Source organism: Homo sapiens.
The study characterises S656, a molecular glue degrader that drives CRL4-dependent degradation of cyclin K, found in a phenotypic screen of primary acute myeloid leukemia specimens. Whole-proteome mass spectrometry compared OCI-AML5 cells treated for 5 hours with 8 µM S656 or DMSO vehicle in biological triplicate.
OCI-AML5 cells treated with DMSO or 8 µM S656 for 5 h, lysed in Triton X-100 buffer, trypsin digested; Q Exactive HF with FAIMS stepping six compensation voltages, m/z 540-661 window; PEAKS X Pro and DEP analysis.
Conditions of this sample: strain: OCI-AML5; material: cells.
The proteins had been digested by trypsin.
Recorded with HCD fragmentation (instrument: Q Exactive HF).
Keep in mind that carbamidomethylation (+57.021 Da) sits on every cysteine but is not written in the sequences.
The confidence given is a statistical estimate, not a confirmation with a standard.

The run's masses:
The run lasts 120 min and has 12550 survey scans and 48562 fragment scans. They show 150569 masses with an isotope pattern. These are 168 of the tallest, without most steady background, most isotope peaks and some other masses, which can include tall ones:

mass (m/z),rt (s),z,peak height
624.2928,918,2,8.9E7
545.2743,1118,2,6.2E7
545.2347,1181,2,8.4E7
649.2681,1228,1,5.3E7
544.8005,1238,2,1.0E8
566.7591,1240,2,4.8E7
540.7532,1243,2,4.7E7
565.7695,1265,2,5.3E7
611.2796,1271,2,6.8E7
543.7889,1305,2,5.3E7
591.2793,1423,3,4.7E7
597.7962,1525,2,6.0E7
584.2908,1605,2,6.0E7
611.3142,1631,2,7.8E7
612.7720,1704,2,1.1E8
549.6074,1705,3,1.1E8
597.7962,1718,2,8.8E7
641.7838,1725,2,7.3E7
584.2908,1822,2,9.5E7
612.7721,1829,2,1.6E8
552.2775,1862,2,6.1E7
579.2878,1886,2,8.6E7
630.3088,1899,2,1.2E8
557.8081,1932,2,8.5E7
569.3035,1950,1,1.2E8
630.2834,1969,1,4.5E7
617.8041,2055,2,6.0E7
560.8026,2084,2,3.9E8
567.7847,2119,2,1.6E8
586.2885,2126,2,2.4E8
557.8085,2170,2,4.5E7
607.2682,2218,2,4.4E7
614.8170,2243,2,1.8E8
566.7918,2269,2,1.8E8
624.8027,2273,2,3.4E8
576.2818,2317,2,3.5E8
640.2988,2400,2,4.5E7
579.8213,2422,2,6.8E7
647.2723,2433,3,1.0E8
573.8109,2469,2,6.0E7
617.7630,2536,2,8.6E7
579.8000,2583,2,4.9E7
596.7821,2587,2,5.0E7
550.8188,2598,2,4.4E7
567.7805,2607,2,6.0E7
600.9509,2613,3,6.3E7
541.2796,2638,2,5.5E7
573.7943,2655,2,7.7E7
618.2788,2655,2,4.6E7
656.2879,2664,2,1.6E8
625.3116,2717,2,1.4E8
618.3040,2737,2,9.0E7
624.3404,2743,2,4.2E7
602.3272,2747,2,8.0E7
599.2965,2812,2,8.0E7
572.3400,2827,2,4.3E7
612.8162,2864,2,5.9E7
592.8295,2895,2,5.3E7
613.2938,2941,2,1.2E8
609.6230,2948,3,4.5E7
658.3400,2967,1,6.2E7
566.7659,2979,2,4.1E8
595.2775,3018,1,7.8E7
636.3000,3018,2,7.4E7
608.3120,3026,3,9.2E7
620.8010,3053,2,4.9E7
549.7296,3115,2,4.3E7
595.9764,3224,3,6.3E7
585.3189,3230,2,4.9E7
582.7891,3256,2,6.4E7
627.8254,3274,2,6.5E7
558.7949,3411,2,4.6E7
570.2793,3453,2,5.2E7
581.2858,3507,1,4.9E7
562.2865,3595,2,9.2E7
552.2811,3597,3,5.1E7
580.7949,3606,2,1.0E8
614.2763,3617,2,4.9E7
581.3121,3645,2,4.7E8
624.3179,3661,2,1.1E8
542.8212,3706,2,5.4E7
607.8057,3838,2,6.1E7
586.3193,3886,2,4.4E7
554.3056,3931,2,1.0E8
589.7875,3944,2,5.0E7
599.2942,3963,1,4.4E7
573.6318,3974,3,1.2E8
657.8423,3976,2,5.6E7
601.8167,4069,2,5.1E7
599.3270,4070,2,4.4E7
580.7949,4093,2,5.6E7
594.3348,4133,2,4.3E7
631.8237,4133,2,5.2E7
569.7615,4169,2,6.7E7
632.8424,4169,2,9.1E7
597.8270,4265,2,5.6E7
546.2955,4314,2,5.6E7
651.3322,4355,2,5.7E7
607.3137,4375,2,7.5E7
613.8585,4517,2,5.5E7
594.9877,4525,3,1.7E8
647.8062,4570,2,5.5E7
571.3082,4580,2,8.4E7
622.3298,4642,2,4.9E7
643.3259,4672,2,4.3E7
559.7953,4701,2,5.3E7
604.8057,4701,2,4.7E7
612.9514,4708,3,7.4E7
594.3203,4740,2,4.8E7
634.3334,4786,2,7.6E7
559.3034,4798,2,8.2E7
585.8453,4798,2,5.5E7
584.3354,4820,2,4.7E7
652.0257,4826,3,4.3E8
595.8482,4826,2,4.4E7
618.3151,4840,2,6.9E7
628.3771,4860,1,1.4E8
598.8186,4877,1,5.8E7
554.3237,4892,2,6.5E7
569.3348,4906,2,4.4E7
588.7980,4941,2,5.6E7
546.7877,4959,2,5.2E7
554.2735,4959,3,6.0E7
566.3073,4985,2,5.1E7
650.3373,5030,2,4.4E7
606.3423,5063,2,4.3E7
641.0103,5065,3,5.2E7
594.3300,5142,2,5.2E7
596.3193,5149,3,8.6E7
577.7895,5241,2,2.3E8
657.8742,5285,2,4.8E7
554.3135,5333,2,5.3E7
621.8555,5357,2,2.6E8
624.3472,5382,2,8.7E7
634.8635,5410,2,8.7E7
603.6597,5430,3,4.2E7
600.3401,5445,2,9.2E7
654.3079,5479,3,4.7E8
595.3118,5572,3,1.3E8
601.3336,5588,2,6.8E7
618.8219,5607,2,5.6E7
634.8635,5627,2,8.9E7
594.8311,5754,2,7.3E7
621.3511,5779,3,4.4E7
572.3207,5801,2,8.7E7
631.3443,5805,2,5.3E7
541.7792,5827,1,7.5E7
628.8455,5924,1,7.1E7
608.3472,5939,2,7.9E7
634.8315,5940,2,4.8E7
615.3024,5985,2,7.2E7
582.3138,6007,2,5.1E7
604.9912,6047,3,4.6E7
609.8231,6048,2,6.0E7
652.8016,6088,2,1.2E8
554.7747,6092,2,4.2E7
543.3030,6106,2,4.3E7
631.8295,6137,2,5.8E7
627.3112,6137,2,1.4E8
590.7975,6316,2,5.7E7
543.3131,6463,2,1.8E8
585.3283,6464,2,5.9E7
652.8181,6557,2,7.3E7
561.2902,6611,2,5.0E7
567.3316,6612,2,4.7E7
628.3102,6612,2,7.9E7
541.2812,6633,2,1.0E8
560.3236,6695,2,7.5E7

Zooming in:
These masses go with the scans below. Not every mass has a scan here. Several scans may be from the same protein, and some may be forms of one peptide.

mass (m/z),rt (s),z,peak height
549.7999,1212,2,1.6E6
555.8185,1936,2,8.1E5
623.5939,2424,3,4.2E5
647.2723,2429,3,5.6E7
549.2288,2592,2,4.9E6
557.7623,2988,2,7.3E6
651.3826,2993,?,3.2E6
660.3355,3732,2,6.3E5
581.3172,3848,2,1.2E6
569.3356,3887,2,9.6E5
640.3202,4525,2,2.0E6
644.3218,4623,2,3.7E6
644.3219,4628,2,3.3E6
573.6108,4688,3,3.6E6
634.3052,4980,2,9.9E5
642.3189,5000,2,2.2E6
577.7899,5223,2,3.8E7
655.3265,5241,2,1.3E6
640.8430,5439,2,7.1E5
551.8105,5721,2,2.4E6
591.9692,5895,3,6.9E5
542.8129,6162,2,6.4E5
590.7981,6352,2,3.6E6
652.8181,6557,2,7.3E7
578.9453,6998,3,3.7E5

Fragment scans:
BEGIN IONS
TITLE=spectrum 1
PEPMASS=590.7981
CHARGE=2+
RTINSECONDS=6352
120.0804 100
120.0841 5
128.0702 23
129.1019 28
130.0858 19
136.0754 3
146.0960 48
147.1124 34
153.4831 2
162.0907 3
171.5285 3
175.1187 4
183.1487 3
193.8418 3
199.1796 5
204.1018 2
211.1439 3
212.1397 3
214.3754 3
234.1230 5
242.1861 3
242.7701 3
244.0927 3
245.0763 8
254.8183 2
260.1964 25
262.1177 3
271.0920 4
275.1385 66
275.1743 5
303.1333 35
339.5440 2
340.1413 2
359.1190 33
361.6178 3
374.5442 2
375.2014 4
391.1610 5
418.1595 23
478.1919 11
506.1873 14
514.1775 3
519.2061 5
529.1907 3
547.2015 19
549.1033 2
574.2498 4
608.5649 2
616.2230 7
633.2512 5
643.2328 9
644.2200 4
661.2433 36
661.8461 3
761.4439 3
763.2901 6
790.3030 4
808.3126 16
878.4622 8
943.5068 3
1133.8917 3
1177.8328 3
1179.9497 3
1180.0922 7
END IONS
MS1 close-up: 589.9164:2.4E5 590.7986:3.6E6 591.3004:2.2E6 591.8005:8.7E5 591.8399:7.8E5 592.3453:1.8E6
Interpretation: [Delta:H(2)C(2)]-FEDENFILK
ID confidence: 90%
Close rivals: n/a
Protein: Peptidyl-prolyl cis-trans isomerase A (PPIA, P62937)
Annotated peaks: imm(F) 120.0804, y1-18 129.1019, y1-17 130.0858, a1 146.0960, y1 147.1124, internal NF-28 234.1230, y2-18 242.1861, internal EN 244.0927, internal ED 245.0763, y2 260.1964, internal NF 262.1177, a2 275.1385, b2 303.1333, internal DEN 359.1190, internal NFI 375.2014, internal ENF 391.1610, b3 418.1595, internal DENF 506.1873, a4 519.2061, b4-18 529.1907, b4 547.2015, a5 633.2512, b5-18 643.2328, b5-17 644.2200, b5 661.2433, b6-18 790.3030, b6 808.3126, y7 878.4622

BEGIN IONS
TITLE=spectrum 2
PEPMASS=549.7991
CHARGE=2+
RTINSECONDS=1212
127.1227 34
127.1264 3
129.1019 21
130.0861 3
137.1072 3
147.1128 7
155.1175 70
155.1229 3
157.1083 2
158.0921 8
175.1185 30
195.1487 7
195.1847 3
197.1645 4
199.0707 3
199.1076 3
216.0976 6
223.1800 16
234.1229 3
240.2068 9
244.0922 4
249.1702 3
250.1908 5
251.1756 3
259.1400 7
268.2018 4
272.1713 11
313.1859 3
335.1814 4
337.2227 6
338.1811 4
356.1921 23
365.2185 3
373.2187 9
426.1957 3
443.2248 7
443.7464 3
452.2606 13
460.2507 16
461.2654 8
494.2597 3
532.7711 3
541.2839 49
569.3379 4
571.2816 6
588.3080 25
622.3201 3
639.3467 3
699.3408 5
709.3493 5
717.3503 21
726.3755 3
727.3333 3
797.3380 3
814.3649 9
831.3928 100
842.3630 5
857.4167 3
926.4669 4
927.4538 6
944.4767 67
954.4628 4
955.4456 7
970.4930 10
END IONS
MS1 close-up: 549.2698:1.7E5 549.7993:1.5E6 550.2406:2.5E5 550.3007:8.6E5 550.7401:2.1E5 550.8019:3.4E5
Interpretation: [Delta:H(2)C(2)]-KLNEQSPTR
ID confidence: 90%
Close rivals: n/a
Protein: Vesicle-trafficking protein SEC22b (SEC22B, O75396)
Annotated peaks: a1 127.1227, b1 155.1175, y1-18 157.1083, y1-17 158.0921, y1 175.1185, internal PT 199.1076, internal QS 216.0976, a2 240.2068, internal NE 244.0922, b2-18 250.1908, b2-17 251.1756, y2-17 259.1400, b2 268.2018, y3-17 356.1921, b3-17 365.2185, y3 373.2187, y4-17 443.2248, y4 460.2507, b4-17 494.2597, p-17^2 541.2839, y5-17 571.2816, y5 588.3080, b5-17 622.3201, b5 639.3467, y6-18 699.3408, b6-17 709.3493, y6 717.3503, b6 726.3755, y7-17 814.3649, y7 831.3928, y8-18 926.4669, y8-17 927.4538, y8 944.4767

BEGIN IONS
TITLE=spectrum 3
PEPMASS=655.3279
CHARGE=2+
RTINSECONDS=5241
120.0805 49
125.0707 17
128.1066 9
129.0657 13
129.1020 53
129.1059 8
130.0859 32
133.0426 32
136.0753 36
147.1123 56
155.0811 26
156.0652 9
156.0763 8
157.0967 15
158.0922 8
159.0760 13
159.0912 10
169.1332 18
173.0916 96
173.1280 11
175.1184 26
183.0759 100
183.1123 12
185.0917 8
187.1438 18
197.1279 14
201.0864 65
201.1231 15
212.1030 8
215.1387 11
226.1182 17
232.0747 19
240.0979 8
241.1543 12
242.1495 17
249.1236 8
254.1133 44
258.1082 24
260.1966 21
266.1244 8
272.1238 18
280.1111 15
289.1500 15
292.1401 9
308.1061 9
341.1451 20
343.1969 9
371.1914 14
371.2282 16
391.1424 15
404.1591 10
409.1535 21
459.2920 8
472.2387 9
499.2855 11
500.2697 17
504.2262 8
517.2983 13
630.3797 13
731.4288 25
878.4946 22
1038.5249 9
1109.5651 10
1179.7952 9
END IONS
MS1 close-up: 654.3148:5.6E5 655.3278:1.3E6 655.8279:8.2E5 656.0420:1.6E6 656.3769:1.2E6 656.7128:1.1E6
Interpretation: [Delta:H(2)C(2)]-SSACFTLQELK
ID confidence: 90%
Close rivals: n/a
Protein: Ran GTPase-activating protein 1 (RANGAP1, P46060)
Annotated peaks: imm(F) 120.0805, y1-18 129.1020, y1-17 130.0859, imm(C(cam)) 133.0426, y1 147.1123, internal SA 159.0760, a2 173.0916, b2-18 183.0759, internal TL-28 187.1438, internal TL-18 197.1279, b2 201.0864, internal TL 215.1387, internal AC 232.0747, internal QE-18 240.0979, internal LQ 242.1495, internal FT 249.1236, b3-18 254.1133, internal QE 258.1082, y2 260.1966, b3 272.1238, internal CF-28 280.1111, internal CF 308.1061, internal TLQ 343.1969, internal LQE 371.1914, y3-18 371.2282, internal CFT-18 391.1424, internal CFT 409.1535, internal TLQE 472.2387, y4-18 499.2855, y4-17 500.2697, y4 517.2983, y5 630.3797, y6 731.4288, y7 878.4946, y8 1038.5249, y9 1109.5651

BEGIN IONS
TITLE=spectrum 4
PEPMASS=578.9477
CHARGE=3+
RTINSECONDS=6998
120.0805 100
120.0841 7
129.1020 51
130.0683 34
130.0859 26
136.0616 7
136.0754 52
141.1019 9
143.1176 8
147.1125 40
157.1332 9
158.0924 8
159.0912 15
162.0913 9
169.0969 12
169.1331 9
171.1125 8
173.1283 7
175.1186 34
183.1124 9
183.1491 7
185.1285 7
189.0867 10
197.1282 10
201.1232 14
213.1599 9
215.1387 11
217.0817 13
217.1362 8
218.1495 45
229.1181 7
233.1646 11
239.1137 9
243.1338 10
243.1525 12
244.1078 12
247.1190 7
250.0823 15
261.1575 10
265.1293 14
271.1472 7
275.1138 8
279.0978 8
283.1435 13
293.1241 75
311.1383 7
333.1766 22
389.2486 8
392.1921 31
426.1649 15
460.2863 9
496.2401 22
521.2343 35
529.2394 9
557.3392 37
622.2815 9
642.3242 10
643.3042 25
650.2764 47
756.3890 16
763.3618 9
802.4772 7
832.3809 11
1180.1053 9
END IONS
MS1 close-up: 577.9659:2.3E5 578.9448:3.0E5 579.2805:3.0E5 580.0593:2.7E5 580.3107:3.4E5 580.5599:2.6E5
Interpretation: [Delta:H(2)C(2)]-EHVEEISELFYDAK
ID confidence: 90%
Close rivals: n/a
Protein: RuvB-like 1 (RUVBL1, Q9Y265)
Annotated peaks: imm(F) 120.0805, y1-18 129.1020, y1-17 130.0859, imm(Y) 136.0754, y1 147.1125, internal SE-28 189.0867, y2-17 201.1232, internal EI-28 215.1387, internal SE 217.0817, y2 218.1495, internal VE 229.1181, internal LF-28 233.1646, internal EI 243.1338, internal LF 261.1575, a2 265.1293, b2-18 275.1138, internal YD 279.0978, internal FY-28 283.1435, b2 293.1241, internal FY 311.1383, y3 333.1766, b3 392.1921, internal FYD 426.1649, y4 496.2401, b4 521.2343, a5 622.2815, y5 643.3042, b5 650.2764, y6 756.3890, b6 763.3618, b7-18 832.3809

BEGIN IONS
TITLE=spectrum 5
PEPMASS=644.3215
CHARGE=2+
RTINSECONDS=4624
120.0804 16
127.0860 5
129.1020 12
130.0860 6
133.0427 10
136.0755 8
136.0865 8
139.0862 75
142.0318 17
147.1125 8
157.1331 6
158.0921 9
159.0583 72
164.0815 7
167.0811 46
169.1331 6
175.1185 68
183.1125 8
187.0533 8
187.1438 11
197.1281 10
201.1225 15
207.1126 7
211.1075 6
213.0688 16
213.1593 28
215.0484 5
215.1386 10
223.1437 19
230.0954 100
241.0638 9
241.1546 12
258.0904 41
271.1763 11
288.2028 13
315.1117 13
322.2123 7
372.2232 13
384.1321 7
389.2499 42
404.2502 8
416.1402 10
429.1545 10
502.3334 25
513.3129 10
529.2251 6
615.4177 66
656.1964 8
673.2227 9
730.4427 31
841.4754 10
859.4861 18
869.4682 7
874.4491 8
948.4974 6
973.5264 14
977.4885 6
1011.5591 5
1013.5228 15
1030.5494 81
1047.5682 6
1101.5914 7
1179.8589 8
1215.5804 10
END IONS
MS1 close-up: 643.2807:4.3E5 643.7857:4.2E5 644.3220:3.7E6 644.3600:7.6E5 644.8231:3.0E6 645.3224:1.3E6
Interpretation: [Delta:H(2)C(2)]-CAGNEDIITLR
ID confidence: 90%
Close rivals: n/a
Protein: Proliferating cell nuclear antigen (PCNA, P12004)
Annotated peaks: imm(C(cam)) 133.0427, y1-17 158.0921, a1 159.0583, y1 175.1185, b1 187.0533, internal IT-28 187.1438, internal IT-18 197.1281, internal IT 215.1386, a2 230.0954, b2 258.0904, y2-17 271.1763, y2 288.2028, b3 315.1117, y3-17 372.2232, y3 389.2499, internal GNED 416.1402, b4 429.1545, y4 502.3334, y5 615.4177, b6-17 656.1964, b6 673.2227, y6 730.4427, y7-18 841.4754, y7 859.4861, y8 973.5264, y9-17 1013.5228, y9 1030.5494, y10 1101.5914

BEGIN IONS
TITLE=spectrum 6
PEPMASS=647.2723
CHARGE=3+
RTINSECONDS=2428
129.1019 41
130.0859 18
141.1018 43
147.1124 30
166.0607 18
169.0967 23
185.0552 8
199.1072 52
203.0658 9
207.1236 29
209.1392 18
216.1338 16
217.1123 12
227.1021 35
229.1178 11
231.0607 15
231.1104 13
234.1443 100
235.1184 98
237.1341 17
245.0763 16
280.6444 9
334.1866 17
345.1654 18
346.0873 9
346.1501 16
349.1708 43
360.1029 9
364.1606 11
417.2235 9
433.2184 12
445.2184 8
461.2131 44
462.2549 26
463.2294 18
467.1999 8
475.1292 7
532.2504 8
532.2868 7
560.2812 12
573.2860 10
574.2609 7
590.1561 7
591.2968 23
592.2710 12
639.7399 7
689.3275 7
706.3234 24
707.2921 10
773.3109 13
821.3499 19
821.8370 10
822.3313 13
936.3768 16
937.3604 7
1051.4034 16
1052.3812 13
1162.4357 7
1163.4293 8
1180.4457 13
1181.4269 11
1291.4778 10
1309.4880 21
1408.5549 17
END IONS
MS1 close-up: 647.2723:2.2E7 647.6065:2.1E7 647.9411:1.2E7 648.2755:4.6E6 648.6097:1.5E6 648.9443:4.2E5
Interpretation: APEPHVEEDDDDELDSK
ID confidence: 99%
Close rivals: n/a
Protein: Rho GDP-dissociation inhibitor 2 (ARHGDIB, P52566)
Annotated peaks: y1-18 129.1019, y1-17 130.0859, a2 141.1018, y1 147.1124, b2 169.0967, internal DS-18 185.0552, internal PE-28 199.1072, internal DS 203.0658, internal PH-28 207.1236, internal HV-28 209.1392, y2-18 216.1338, internal PE 227.1021, internal VE 229.1178, internal DD 231.0607, y2 234.1443, internal PH 235.1184, internal HV 237.1341, internal ED 245.0763, internal PHV 334.1866, internal DDD 346.0873, internal EPH-18 346.1501, y3 349.1708, internal EDD 360.1029, internal EPH 364.1606, internal PEPH 461.2131, y4 462.2549, internal EPHV 463.2294, internal EDDD 475.1292, b5 532.2504, internal PEPHV 560.2812, y5-18 573.2860, y5 591.2968, internal PHVEE 592.2710, internal PEPHVE 689.3275, y6 706.3234, y13^2 773.3109, y7 821.3499, y14^2 821.8370, y14^2+i 822.3313, y8 936.3768, y9 1051.4034, y10-18 1162.4357, y10-17 1163.4293, y10 1180.4457, y11-18 1291.4778, y11 1309.4880, y12 1408.5549

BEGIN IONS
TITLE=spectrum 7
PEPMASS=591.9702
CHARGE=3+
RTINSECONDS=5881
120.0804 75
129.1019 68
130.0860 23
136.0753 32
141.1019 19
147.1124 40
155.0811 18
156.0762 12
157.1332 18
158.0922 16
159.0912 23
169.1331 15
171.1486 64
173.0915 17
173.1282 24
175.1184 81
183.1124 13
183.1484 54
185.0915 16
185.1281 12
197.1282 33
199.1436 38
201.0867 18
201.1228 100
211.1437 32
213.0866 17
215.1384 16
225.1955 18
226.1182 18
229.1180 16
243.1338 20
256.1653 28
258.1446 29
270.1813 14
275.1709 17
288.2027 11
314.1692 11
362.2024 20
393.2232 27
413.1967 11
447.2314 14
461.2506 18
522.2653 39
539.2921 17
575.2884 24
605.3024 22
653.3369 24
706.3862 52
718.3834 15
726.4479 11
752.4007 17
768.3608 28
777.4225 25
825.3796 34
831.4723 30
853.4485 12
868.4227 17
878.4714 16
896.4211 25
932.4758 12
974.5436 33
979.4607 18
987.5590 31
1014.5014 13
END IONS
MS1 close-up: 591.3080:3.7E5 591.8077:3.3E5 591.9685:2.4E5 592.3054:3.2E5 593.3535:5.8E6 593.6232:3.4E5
Interpretation: [Delta:H(2)C(2)]-NRLENDGATALAEAFR
ID confidence: 80%
Close rivals: n/a
Protein: Ran GTPase-activating protein 1 (RANGAP1, P46060), if the peptide is right
Annotated peaks: imm(F) 120.0804, y1-17 158.0922, y1 175.1184, internal ALA 256.1653, internal LAE 314.1692, y3 393.2232, b7^2 413.1967, y4 522.2653, b4 539.2921, y5-18 575.2884, b5 653.3369, y6 706.3862, b6 768.3608, y7 777.4225, b7 825.3796, a8 868.4227, y8 878.4714, b8 896.4211, y9-17 932.4758, b9-18 979.4607

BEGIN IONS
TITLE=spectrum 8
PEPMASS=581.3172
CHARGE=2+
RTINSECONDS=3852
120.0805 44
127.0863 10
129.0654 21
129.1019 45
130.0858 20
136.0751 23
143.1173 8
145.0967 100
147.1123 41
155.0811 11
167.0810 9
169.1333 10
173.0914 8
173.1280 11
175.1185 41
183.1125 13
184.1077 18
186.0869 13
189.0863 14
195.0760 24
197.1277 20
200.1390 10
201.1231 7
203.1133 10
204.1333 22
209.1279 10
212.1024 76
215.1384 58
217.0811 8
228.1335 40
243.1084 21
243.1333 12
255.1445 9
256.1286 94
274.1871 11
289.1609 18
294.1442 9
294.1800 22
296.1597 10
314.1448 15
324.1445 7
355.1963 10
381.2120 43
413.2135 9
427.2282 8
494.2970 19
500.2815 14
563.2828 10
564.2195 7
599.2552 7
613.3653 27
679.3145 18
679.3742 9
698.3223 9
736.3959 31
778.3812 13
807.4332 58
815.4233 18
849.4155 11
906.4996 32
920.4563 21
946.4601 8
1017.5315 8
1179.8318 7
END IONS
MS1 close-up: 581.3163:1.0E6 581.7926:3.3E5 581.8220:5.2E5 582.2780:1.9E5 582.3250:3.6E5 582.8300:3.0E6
Interpretation: [Delta:H(2)C(2)]-TQVAGGQLSFK
ID confidence: 85%
Close rivals: n/a
Protein: Ran GTPase-activating protein 1 (RANGAP1, P46060)
Annotated peaks: imm(F) 120.0805, y1-18 129.1019, y1-17 130.0858, y1 147.1123, internal AGG 186.0869, a2 228.1335, internal GGQ 243.1084, b2 256.1286, y2 294.1800, internal AGGQ 314.1448, b3 355.1963, y3 381.2120, y4 494.2970, y6 679.3742, y7 736.3959, y8 807.4332, y9 906.4996, y10-17 1017.5315

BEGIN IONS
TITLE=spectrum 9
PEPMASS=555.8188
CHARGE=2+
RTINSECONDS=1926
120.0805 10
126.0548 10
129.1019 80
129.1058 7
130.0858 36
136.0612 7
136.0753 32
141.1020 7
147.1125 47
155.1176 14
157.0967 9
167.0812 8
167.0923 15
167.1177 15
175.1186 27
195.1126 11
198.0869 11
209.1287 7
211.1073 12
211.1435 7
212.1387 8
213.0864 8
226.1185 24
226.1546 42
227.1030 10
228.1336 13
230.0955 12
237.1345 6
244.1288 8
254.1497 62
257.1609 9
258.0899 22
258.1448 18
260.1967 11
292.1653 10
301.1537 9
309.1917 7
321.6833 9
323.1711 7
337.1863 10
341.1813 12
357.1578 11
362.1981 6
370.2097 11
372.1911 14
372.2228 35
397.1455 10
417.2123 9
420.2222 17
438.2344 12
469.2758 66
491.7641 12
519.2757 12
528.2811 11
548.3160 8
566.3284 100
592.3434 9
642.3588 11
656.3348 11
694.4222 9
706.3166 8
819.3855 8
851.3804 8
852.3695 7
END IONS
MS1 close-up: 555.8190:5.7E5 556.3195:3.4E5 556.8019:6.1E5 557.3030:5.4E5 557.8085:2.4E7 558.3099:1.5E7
Interpretation: [Delta:H(2)C(2)]-LNYKPPPQK
ID confidence: 85%
Close rivals: n/a
Protein: Rho GDP-dissociation inhibitor 2 (ARHGDIB, P52566)
Annotated peaks: y1-18 129.1019, y1-17 130.0858, imm(Y) 136.0753, y1 147.1125, internal PP-28 167.1177, internal PP 195.1126, internal PQ 226.1185, a2 226.1546, b2 254.1497, y2-18 257.1609, y2-17 258.1448, internal YK 292.1653, b5^2 321.6833, internal PPQ 323.1711, b6^2 370.2097, y3 372.2228, b3 417.2123, internal PPPQ 420.2222, y4 469.2758, b4-17 528.2811, y5 566.3284, b5 642.3588, y6 694.4222

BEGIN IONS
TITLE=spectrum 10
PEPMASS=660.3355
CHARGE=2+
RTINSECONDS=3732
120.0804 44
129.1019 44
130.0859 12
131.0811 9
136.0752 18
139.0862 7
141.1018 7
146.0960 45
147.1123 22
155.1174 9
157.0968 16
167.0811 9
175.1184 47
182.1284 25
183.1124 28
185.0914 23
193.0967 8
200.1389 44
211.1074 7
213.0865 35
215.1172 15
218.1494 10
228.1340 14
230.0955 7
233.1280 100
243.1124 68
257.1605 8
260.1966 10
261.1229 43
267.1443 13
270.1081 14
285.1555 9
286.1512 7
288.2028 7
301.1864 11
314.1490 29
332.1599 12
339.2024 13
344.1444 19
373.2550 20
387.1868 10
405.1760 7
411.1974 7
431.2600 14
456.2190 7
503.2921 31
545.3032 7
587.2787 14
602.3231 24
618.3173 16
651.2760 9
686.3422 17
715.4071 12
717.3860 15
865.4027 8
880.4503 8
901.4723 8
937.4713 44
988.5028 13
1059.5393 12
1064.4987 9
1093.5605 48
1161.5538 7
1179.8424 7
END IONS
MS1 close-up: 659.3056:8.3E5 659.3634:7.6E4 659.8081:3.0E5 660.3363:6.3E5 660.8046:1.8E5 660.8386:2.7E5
Interpretation: [Delta:H(2)C(2)]-FSASGELGNGNIK
ID confidence: 85%
Close rivals: n/a
Protein: Proliferating cell nuclear antigen (PCNA, P12004)
Annotated peaks: imm(F) 120.0804, y1-18 129.1019, y1-17 130.0859, a1 146.0960, y1 147.1123, a2 233.1280, b2-18 243.1124, y2 260.1966, b2 261.1229, internal LGN 285.1555, b3-18 314.1490, b3 332.1599, internal SGEL 387.1868, y4 431.2600, y5 545.3032, y6 602.3231, y7 715.4071, y9 901.4723, y10 988.5028, y11 1059.5393

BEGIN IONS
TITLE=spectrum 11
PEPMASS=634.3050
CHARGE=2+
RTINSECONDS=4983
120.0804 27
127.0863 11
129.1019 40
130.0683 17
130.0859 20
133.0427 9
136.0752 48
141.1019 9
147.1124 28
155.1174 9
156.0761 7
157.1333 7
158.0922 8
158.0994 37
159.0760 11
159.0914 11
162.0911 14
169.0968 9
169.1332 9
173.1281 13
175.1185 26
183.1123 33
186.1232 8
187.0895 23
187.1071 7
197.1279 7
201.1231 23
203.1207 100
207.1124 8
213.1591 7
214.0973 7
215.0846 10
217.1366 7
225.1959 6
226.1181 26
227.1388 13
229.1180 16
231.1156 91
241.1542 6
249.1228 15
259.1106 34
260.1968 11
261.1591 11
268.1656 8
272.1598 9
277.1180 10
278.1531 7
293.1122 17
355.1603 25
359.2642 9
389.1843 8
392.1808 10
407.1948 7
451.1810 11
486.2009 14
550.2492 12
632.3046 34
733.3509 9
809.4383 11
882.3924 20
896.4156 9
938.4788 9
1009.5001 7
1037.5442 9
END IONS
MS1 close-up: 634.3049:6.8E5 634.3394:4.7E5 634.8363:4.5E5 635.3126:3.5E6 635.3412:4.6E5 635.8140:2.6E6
Interpretation: [Delta:H(2)C(2)]-TMLYTPQEMK
ID confidence: 85%
Close rivals: n/a
Protein: RuvB-like 1 (RUVBL1, Q9Y265)
Annotated peaks: y1-18 129.1019, y1-17 130.0859, imm(Y) 136.0752, y1 147.1124, a2 231.1156, b2 259.1106, y2 278.1531, internal PQE 355.1603, y3-18 389.1843, y3 407.1948, internal PQEM 486.2009, y5 632.3046, b6 733.3509, y7 896.4156, y8 1009.5001

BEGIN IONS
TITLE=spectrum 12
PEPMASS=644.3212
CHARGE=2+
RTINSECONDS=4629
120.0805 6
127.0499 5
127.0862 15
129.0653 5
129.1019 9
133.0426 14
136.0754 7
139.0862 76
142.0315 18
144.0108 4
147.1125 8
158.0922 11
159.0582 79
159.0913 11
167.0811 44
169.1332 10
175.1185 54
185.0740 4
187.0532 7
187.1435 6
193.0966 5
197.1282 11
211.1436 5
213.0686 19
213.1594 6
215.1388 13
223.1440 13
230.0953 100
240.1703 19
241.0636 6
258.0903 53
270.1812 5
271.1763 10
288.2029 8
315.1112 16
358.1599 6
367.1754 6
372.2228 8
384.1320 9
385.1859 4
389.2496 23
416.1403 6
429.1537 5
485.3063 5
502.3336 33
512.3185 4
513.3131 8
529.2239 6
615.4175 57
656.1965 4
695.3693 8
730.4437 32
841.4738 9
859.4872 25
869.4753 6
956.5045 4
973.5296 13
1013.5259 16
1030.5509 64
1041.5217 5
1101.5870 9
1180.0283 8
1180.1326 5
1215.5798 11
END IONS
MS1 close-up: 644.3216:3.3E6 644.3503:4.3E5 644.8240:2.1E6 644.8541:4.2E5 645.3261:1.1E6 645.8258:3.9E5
The same precursor as scan 5 and at about the same time. The peaks in common include that scan's y3, y4, y5, y6, y7, y8, y9 and y10.
Interpretation: [Delta:H(2)C(2)]-CAGNEDIITLR
ID confidence: 90%
Close rivals: n/a
Protein: Proliferating cell nuclear antigen (PCNA, P12004)
Annotated peaks: internal AG 129.0653, imm(C(cam)) 133.0426, y1-17 158.0922, a1 159.0582, y1 175.1185, b1 187.0532, internal IT-28 187.1435, internal IT-18 197.1282, internal IT 215.1388, a2 230.0953, b2 258.0903, y2-17 271.1763, y2 288.2029, b3 315.1112, internal EDI 358.1599, y3-17 372.2228, y3 389.2496, internal GNED 416.1403, b4 429.1537, y4-17 485.3063, y4 502.3336, y5 615.4175, b6-17 656.1965, y6 730.4437, y7-18 841.4738, y7 859.4872, y8-17 956.5045, y8 973.5296, y9-17 1013.5259, y9 1030.5509, y10 1101.5870

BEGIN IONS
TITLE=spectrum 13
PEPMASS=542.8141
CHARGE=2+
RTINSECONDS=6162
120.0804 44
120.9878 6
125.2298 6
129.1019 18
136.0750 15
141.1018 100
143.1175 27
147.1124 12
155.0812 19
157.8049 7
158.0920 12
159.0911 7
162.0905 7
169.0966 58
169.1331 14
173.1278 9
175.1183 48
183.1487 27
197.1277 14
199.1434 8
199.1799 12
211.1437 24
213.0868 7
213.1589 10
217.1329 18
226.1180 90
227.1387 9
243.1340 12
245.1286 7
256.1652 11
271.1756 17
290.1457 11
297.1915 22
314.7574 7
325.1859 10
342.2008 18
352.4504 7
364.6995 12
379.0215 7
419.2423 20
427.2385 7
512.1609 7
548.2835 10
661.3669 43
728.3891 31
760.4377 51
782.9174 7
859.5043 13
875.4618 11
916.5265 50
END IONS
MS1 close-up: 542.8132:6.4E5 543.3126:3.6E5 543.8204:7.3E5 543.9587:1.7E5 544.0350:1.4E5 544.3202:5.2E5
Interpretation: [Delta:H(2)C(2)]-AAGVVLEMIR
ID confidence: 85%
Close rivals: n/a
Protein: RuvB-like 2 (RUVBL2, Q9Y230)
Annotated peaks: a2 141.1018, y1-17 158.0920, b2 169.0966, y1 175.1183, internal VV 199.1434, internal VL 213.1589, b3 226.1180, internal LE 243.1340, internal GVV 256.1652, y2-17 271.1756, a4 297.1915, b4 325.1859, internal VLE 342.2008, y3 419.2423, y4 548.2835, y5 661.3669, y6 760.4377, y7 859.5043, y8 916.5265

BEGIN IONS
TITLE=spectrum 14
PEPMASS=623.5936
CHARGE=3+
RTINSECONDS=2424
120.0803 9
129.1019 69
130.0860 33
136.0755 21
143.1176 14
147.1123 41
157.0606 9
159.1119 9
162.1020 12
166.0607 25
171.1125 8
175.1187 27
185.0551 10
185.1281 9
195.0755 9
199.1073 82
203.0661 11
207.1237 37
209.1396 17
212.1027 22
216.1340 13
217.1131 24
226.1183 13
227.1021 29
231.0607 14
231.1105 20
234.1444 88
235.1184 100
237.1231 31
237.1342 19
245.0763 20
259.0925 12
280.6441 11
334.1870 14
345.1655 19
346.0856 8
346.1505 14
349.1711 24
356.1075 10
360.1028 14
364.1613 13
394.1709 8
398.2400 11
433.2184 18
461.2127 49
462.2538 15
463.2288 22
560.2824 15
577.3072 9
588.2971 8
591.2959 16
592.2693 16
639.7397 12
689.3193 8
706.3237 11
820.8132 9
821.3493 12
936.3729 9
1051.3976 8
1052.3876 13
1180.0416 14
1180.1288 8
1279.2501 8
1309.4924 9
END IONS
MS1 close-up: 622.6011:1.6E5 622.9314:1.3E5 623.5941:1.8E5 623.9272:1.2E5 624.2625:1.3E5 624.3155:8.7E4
Relative to scan 6, this peptide measures about 71.04 Da lighter. The peaks in common include scan 6's y3, y4, y5, y6, y7, y8, y9 and y11. Shifted by that mass: that scan's b5 to 461.2127 (b4 here).
Interpretation: PEPHVEEDDDDELDSK
ID confidence: 99%
Close rivals: n/a
Protein: Rho GDP-dissociation inhibitor 2 (ARHGDIB, P52566)
Annotated peaks: y1-18 129.1019, y1-17 130.0860, y1 147.1123, internal DS-18 185.0551, a2 199.1073, internal DS 203.0661, internal PH-28 207.1237, internal HV-28 209.1396, y2-18 216.1340, b2 227.1021, internal DD 231.0607, b4^2 231.1105, y2 234.1444, internal PH 235.1184, internal HV 237.1342, internal ED 245.0763, internal EE 259.0925, b5^2 280.6441, internal PHV 334.1870, b6^2 345.1655, internal DDD 346.0856, internal EPH-18 346.1505, y3 349.1711, internal EDD 360.1028, internal EPH 364.1613, a4 433.2184, b4 461.2127, y4 462.2538, internal EPHV 463.2288, b5 560.2824, y5 591.2959, internal PHVEE 592.2693, b11^2 639.7397, b6 689.3193, y6 706.3237, y7 821.3493, y8 936.3729, y9 1051.3976, y11 1309.4924

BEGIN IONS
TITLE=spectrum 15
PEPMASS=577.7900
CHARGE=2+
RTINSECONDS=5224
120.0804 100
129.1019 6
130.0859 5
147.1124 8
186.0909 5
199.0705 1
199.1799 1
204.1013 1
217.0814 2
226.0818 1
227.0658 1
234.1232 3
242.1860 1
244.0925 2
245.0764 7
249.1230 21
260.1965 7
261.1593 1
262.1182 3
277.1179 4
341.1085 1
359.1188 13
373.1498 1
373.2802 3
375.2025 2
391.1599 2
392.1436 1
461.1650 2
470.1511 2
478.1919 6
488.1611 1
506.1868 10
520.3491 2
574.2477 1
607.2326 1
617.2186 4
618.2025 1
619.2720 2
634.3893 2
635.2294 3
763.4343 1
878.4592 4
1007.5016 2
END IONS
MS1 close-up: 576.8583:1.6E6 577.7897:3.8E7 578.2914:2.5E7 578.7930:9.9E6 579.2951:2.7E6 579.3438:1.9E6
Against scan 1, the neutral mass is about 26.02 Da lighter. Recurring here: that scan's y1, y2 and y7. Shifted by that mass: scan 1's b2 to 277.1179, b3 to 392.1436, b5 to 635.2294.
Interpretation: FEDENFILK
ID confidence: 99%
Close rivals: n/a
Protein: Peptidyl-prolyl cis-trans isomerase A (PPIA, P62937)
Annotated peaks: imm(F) 120.0804, y1-18 129.1019, y1-17 130.0859, y1 147.1124, internal ED-28 217.0814, internal EN-18 226.0818, internal ED-18 227.0658, internal NF-28 234.1232, y2-18 242.1860, internal EN 244.0925, internal ED 245.0764, a2 249.1230, y2 260.1965, internal FI 261.1593, internal NF 262.1182, b2 277.1179, internal DEN-18 341.1085, internal DEN 359.1188, internal ENF-18 373.1498, y3 373.2802, internal NFI 375.2025, internal ENF 391.1599, b3 392.1436, internal EDEN 488.1611, internal DENF 506.1868, y4 520.3491, a5 607.2326, b5-18 617.2186, b5-17 618.2025, y5 634.3893, b5 635.2294, y6 763.4343, y7 878.4592, y8 1007.5016

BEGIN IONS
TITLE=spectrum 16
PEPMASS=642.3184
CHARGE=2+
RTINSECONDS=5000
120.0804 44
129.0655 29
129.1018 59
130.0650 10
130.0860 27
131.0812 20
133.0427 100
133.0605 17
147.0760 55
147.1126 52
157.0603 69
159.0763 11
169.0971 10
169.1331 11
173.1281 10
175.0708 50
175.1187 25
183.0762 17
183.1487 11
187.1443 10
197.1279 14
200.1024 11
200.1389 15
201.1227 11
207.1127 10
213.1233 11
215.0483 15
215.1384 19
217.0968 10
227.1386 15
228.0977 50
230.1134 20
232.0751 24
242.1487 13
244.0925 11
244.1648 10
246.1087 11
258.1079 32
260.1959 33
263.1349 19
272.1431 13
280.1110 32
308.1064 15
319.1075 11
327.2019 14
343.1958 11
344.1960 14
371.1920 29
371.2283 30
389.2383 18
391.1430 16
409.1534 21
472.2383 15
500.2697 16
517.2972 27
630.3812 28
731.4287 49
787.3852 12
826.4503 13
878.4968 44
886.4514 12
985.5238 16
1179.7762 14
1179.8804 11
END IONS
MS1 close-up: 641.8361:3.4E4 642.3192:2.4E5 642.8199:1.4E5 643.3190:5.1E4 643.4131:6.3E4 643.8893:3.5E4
Compared with scan 3, this peptide measures about 26.02 Da lighter. Recurring here: that scan's y1, y2, y4, y5, y6 and y7. Shifted by that mass: scan 3's b2 to 175.0708, b3 to 246.1087.
Interpretation: SSACFTLQELK
ID confidence: 99%
Close rivals: n/a
Protein: Ran GTPase-activating protein 1 (RANGAP1, P46060)
Annotated peaks: imm(F) 120.0804, y1-18 129.1018, y1-17 130.0860, internal SA-28 131.0812, imm(C(cam)) 133.0427, a2 147.0760, y1 147.1126, b2-18 157.0603, internal SA 159.0763, b2 175.0708, internal TL-28 187.1443, internal TL-18 197.1279, internal TL 215.1384, b3-18 228.0977, internal QE-28 230.1134, internal AC 232.0751, internal LQ 242.1487, b3 246.1087, internal QE 258.1079, y2 260.1959, internal CF-28 280.1110, internal CF 308.1064, internal SAC 319.1075, internal TLQ 343.1958, internal LQE 371.1920, y3-18 371.2283, y3 389.2383, internal CFT-18 391.1430, internal CFT 409.1534, internal TLQE 472.2383, y4-17 500.2697, y4 517.2972, y5 630.3812, y6 731.4287, y7 878.4968

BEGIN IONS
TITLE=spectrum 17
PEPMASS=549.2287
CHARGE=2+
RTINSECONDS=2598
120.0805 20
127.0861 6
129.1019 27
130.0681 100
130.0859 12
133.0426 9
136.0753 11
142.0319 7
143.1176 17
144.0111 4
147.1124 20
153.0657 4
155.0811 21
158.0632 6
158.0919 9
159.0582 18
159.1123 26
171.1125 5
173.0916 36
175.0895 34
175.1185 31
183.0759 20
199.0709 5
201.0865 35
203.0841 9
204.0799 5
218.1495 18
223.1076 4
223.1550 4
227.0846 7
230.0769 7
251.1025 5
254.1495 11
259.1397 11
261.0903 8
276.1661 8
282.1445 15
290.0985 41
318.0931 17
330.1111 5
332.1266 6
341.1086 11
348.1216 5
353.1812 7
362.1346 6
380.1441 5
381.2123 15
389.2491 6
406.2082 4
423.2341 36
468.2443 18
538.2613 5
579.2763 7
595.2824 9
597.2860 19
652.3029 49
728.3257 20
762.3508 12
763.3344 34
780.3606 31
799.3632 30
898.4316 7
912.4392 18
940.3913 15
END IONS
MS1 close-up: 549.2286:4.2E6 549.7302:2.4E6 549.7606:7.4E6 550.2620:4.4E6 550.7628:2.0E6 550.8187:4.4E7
Interpretation: [Delta:H(2)C(2)]-MCQGGDFTR
ID confidence: 90%
Close rivals: n/a
Protein: Peptidyl-prolyl cis-trans isomerase A (PPIA, P62937) (or a close relative)
Annotated peaks: imm(F) 120.0805, a1 130.0681, imm(C(cam)) 133.0426, b1 158.0632, y1-17 158.0919, y1 175.1185, internal GGD 230.0769, y2-17 259.1397, y2 276.1661, a2 290.0985, b2 318.0931, y3-17 406.2082, y3 423.2341, y4 538.2613, y5 595.2824, y6 652.3029, y7-18 762.3508, y7-17 763.3344, y7 780.3606, y8 940.3913

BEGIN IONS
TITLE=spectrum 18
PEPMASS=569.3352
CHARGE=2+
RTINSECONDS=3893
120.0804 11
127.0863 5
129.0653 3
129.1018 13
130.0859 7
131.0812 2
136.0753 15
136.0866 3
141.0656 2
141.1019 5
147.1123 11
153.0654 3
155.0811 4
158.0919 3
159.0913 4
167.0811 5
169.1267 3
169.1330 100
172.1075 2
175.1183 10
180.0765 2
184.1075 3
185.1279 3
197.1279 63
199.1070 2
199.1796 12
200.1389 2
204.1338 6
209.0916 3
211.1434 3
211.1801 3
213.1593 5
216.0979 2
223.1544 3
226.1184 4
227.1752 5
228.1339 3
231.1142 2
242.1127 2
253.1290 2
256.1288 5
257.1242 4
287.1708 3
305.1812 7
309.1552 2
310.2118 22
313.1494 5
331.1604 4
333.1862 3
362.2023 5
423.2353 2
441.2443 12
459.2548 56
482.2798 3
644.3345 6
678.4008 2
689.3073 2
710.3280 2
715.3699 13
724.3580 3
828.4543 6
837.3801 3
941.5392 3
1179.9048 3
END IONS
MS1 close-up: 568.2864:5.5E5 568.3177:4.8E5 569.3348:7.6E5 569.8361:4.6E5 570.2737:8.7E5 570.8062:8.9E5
Interpretation: [Delta:H(2)C(2)]-AVLIAGQPGTGK
ID confidence: 90%
Close rivals: n/a
Protein: RuvB-like 2 (RUVBL2, Q9Y230)
Annotated peaks: internal PG-28 127.0863, internal AG 129.0653, y1-18 129.1018, y1-17 130.0859, y1 147.1123, internal PG 155.0811, a2 169.1330, internal IA 185.1279, b2 197.1279, internal LI-28 199.1796, y2 204.1338, internal VL 213.1593, internal GTG 216.0979, internal QP 226.1184, internal LI 227.1752, internal PGT 256.1288, internal AGQ 257.1242, y3-18 287.1708, y3 305.1812, b3 310.2118, internal PGTG 313.1494, y4 362.2023, y5-18 441.2443, y5 459.2548, y7 644.3345, y8 715.3699, y9 828.4543, y10 941.5392

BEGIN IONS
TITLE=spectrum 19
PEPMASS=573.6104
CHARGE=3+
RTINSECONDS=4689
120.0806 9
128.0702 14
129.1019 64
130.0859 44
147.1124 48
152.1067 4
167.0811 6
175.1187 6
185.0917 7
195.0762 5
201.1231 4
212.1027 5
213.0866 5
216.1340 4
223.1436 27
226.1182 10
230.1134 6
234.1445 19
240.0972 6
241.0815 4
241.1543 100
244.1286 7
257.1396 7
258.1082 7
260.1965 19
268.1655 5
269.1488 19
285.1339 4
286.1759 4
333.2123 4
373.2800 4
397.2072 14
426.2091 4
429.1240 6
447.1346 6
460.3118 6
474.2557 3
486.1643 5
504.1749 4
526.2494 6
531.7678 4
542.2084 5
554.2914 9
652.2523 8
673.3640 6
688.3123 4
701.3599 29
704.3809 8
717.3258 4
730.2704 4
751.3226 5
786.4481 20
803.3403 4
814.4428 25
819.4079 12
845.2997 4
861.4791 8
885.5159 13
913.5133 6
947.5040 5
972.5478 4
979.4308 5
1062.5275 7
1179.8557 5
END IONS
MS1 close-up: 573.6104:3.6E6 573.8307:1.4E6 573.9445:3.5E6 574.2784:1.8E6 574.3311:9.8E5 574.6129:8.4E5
Interpretation: [Delta:H(2)C(2)]-ELQEMDKDDESLIK
ID confidence: 90%
Close rivals: n/a
Protein: Rho GDP-dissociation inhibitor 2 (ARHGDIB, P52566)
Annotated peaks: a1 128.0702, y1-18 129.1019, y1-17 130.0859, y1 147.1124, internal SL 201.1231, internal DK-28 216.1340, internal QE-28 230.1134, internal QE-18 240.0972, a2 241.1543, internal DK 244.1286, internal QE 258.1082, y2 260.1965, b2 269.1488, y5-18^2 286.1759, y3 373.2800, b3 397.2072, internal DDES 447.1346, y4 460.3118, y8^2 474.2557, internal QEMD 504.1749, b4 526.2494, y9^2 531.7678, y6 704.3809, y12-17^2 717.3258, y7 819.4079, y8 947.5040, y9 1062.5275

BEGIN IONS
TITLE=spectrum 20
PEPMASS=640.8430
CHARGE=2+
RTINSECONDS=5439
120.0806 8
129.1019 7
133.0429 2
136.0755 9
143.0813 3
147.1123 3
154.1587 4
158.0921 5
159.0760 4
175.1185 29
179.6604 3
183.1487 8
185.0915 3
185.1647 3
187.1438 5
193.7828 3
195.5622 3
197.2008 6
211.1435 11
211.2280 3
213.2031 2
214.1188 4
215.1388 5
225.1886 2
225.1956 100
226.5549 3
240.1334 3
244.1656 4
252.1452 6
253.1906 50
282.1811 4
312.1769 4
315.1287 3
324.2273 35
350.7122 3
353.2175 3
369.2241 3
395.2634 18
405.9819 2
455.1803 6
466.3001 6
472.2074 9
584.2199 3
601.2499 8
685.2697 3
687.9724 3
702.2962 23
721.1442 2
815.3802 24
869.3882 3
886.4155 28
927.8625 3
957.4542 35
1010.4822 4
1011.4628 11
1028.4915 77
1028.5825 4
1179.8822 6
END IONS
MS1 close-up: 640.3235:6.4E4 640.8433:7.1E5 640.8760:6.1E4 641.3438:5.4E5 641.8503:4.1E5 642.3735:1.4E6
Interpretation: [Delta:H(2)C(2)]-ILAAALTECHR
ID confidence: 85%
Close rivals: n/a
Protein: Ran GTPase-activating protein 1 (RANGAP1, P46060)
Annotated peaks: imm(C(cam)) 133.0429, internal AA 143.0813, y1-17 158.0921, y1 175.1185, internal LT-28 187.1438, internal AAA 214.1188, internal LT 215.1388, a2 225.1956, b2 253.1906, y2 312.1769, b3 324.2273, b4 395.2634, y3-17 455.1803, b5 466.3001, y3 472.2074, y4-17 584.2199, y4 601.2499, y5-17 685.2697, y5 702.2962, y6 815.3802, y7-17 869.3882, y7 886.4155, y8 957.4542, y9-18 1010.4822, y9-17 1011.4628, y9 1028.4915

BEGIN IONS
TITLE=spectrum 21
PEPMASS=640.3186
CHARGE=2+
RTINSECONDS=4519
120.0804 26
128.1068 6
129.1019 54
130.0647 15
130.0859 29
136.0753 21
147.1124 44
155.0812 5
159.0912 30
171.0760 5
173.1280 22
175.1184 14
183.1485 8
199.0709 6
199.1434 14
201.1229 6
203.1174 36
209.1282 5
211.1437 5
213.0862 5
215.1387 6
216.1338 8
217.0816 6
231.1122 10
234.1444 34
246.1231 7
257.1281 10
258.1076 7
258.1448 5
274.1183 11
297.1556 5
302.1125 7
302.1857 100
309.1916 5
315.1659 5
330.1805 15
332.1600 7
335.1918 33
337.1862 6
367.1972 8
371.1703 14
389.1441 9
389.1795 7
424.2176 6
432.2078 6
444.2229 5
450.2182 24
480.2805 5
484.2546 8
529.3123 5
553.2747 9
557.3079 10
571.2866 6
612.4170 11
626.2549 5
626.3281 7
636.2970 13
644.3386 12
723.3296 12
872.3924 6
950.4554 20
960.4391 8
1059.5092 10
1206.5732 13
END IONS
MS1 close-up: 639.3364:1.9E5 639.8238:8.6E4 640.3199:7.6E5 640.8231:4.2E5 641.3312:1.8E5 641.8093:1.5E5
Interpretation: KLGGSGGSNGSSSGK
ID confidence: 60%
Close rivals: n/a
Protein: RNA-binding protein 15 (RBM15, Q96T37), if the peptide is right
Annotated peaks: y1-18 129.1019, y1-17 130.0859, y1 147.1124, a7 529.3123, b7 557.3079, b8-18 626.3281, y7 636.2970, b8 644.3386, y8 723.3296

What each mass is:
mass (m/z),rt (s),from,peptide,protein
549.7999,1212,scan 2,[Delta:H(2)C(2)]-KLNEQSPTR,SEC22B
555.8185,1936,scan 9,[Delta:H(2)C(2)]-LNYKPPPQK,ARHGDIB
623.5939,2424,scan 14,PEPHVEEDDDDELDSK,ARHGDIB
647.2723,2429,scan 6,APEPHVEEDDDDELDSK,ARHGDIB
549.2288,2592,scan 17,[Delta:H(2)C(2)]-MCQGGDFTR,PPIA (or a close relative)
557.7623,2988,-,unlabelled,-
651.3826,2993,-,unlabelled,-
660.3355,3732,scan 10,[Delta:H(2)C(2)]-FSASGELGNGNIK,PCNA
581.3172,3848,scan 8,[Delta:H(2)C(2)]-TQVAGGQLSFK,RANGAP1
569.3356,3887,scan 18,[Delta:H(2)C(2)]-AVLIAGQPGTGK,RUVBL2
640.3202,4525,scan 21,KLGGSGGSNGSSSGK (uncertain),"RBM15, if the peptide is right"
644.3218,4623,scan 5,[Delta:H(2)C(2)]-CAGNEDIITLR,PCNA
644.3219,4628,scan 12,[Delta:H(2)C(2)]-CAGNEDIITLR,PCNA
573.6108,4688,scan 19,[Delta:H(2)C(2)]-ELQEMDKDDESLIK,ARHGDIB
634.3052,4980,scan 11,[Delta:H(2)C(2)]-TMLYTPQEMK,RUVBL1
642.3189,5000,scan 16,SSACFTLQELK,RANGAP1
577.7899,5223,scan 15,FEDENFILK,PPIA
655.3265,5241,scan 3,[Delta:H(2)C(2)]-SSACFTLQELK,RANGAP1
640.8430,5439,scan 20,[Delta:H(2)C(2)]-ILAAALTECHR,RANGAP1
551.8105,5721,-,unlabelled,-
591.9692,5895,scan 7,[Delta:H(2)C(2)]-NRLENDGATALAEAFR (uncertain),"RANGAP1, if the peptide is right"
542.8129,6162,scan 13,[Delta:H(2)C(2)]-AAGVVLEMIR,RUVBL2
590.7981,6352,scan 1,[Delta:H(2)C(2)]-FEDENFILK,PPIA
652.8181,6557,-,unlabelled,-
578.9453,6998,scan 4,[Delta:H(2)C(2)]-EHVEEISELFYDAK,RUVBL1

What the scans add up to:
- Scans 1, 15 and 17: 2 peptides of Peptidyl-prolyl cis-trans isomerase A (PPIA, P62937). These scans cover residues 61-69 and 83-91 of its 165 residues. 1 of the peptides could also come from a close relative.
- Scans 3, 8, 16 and 20: 3 peptides of Ran GTPase-activating protein 1 (RANGAP1, P46060). These scans cover residues 16-26, 138-148 and 161-171 of its 587 residues. Scan 7 may belong here too.
- Scans 4 and 11: 2 peptides of RuvB-like 1 (RUVBL1, Q9Y265). These scans cover residues 363-372 and 428-441 of its 456 residues.
- Scans 5, 10 and 12: 2 peptides of Proliferating cell nuclear antigen (PCNA, P12004). These scans cover residues 81-91 and 169-181 of its 261 residues.
- Scans 6, 9, 14 and 19: 4 peptides of Rho GDP-dissociation inhibitor 2 (ARHGDIB, P52566). These scans cover residues 5-30 and 34-47 of its 201 residues.
- Scans 13 and 18: 2 peptides of RuvB-like 2 (RUVBL2, Q9Y230). These scans cover residues 55-64 and 72-83 of its 463 residues.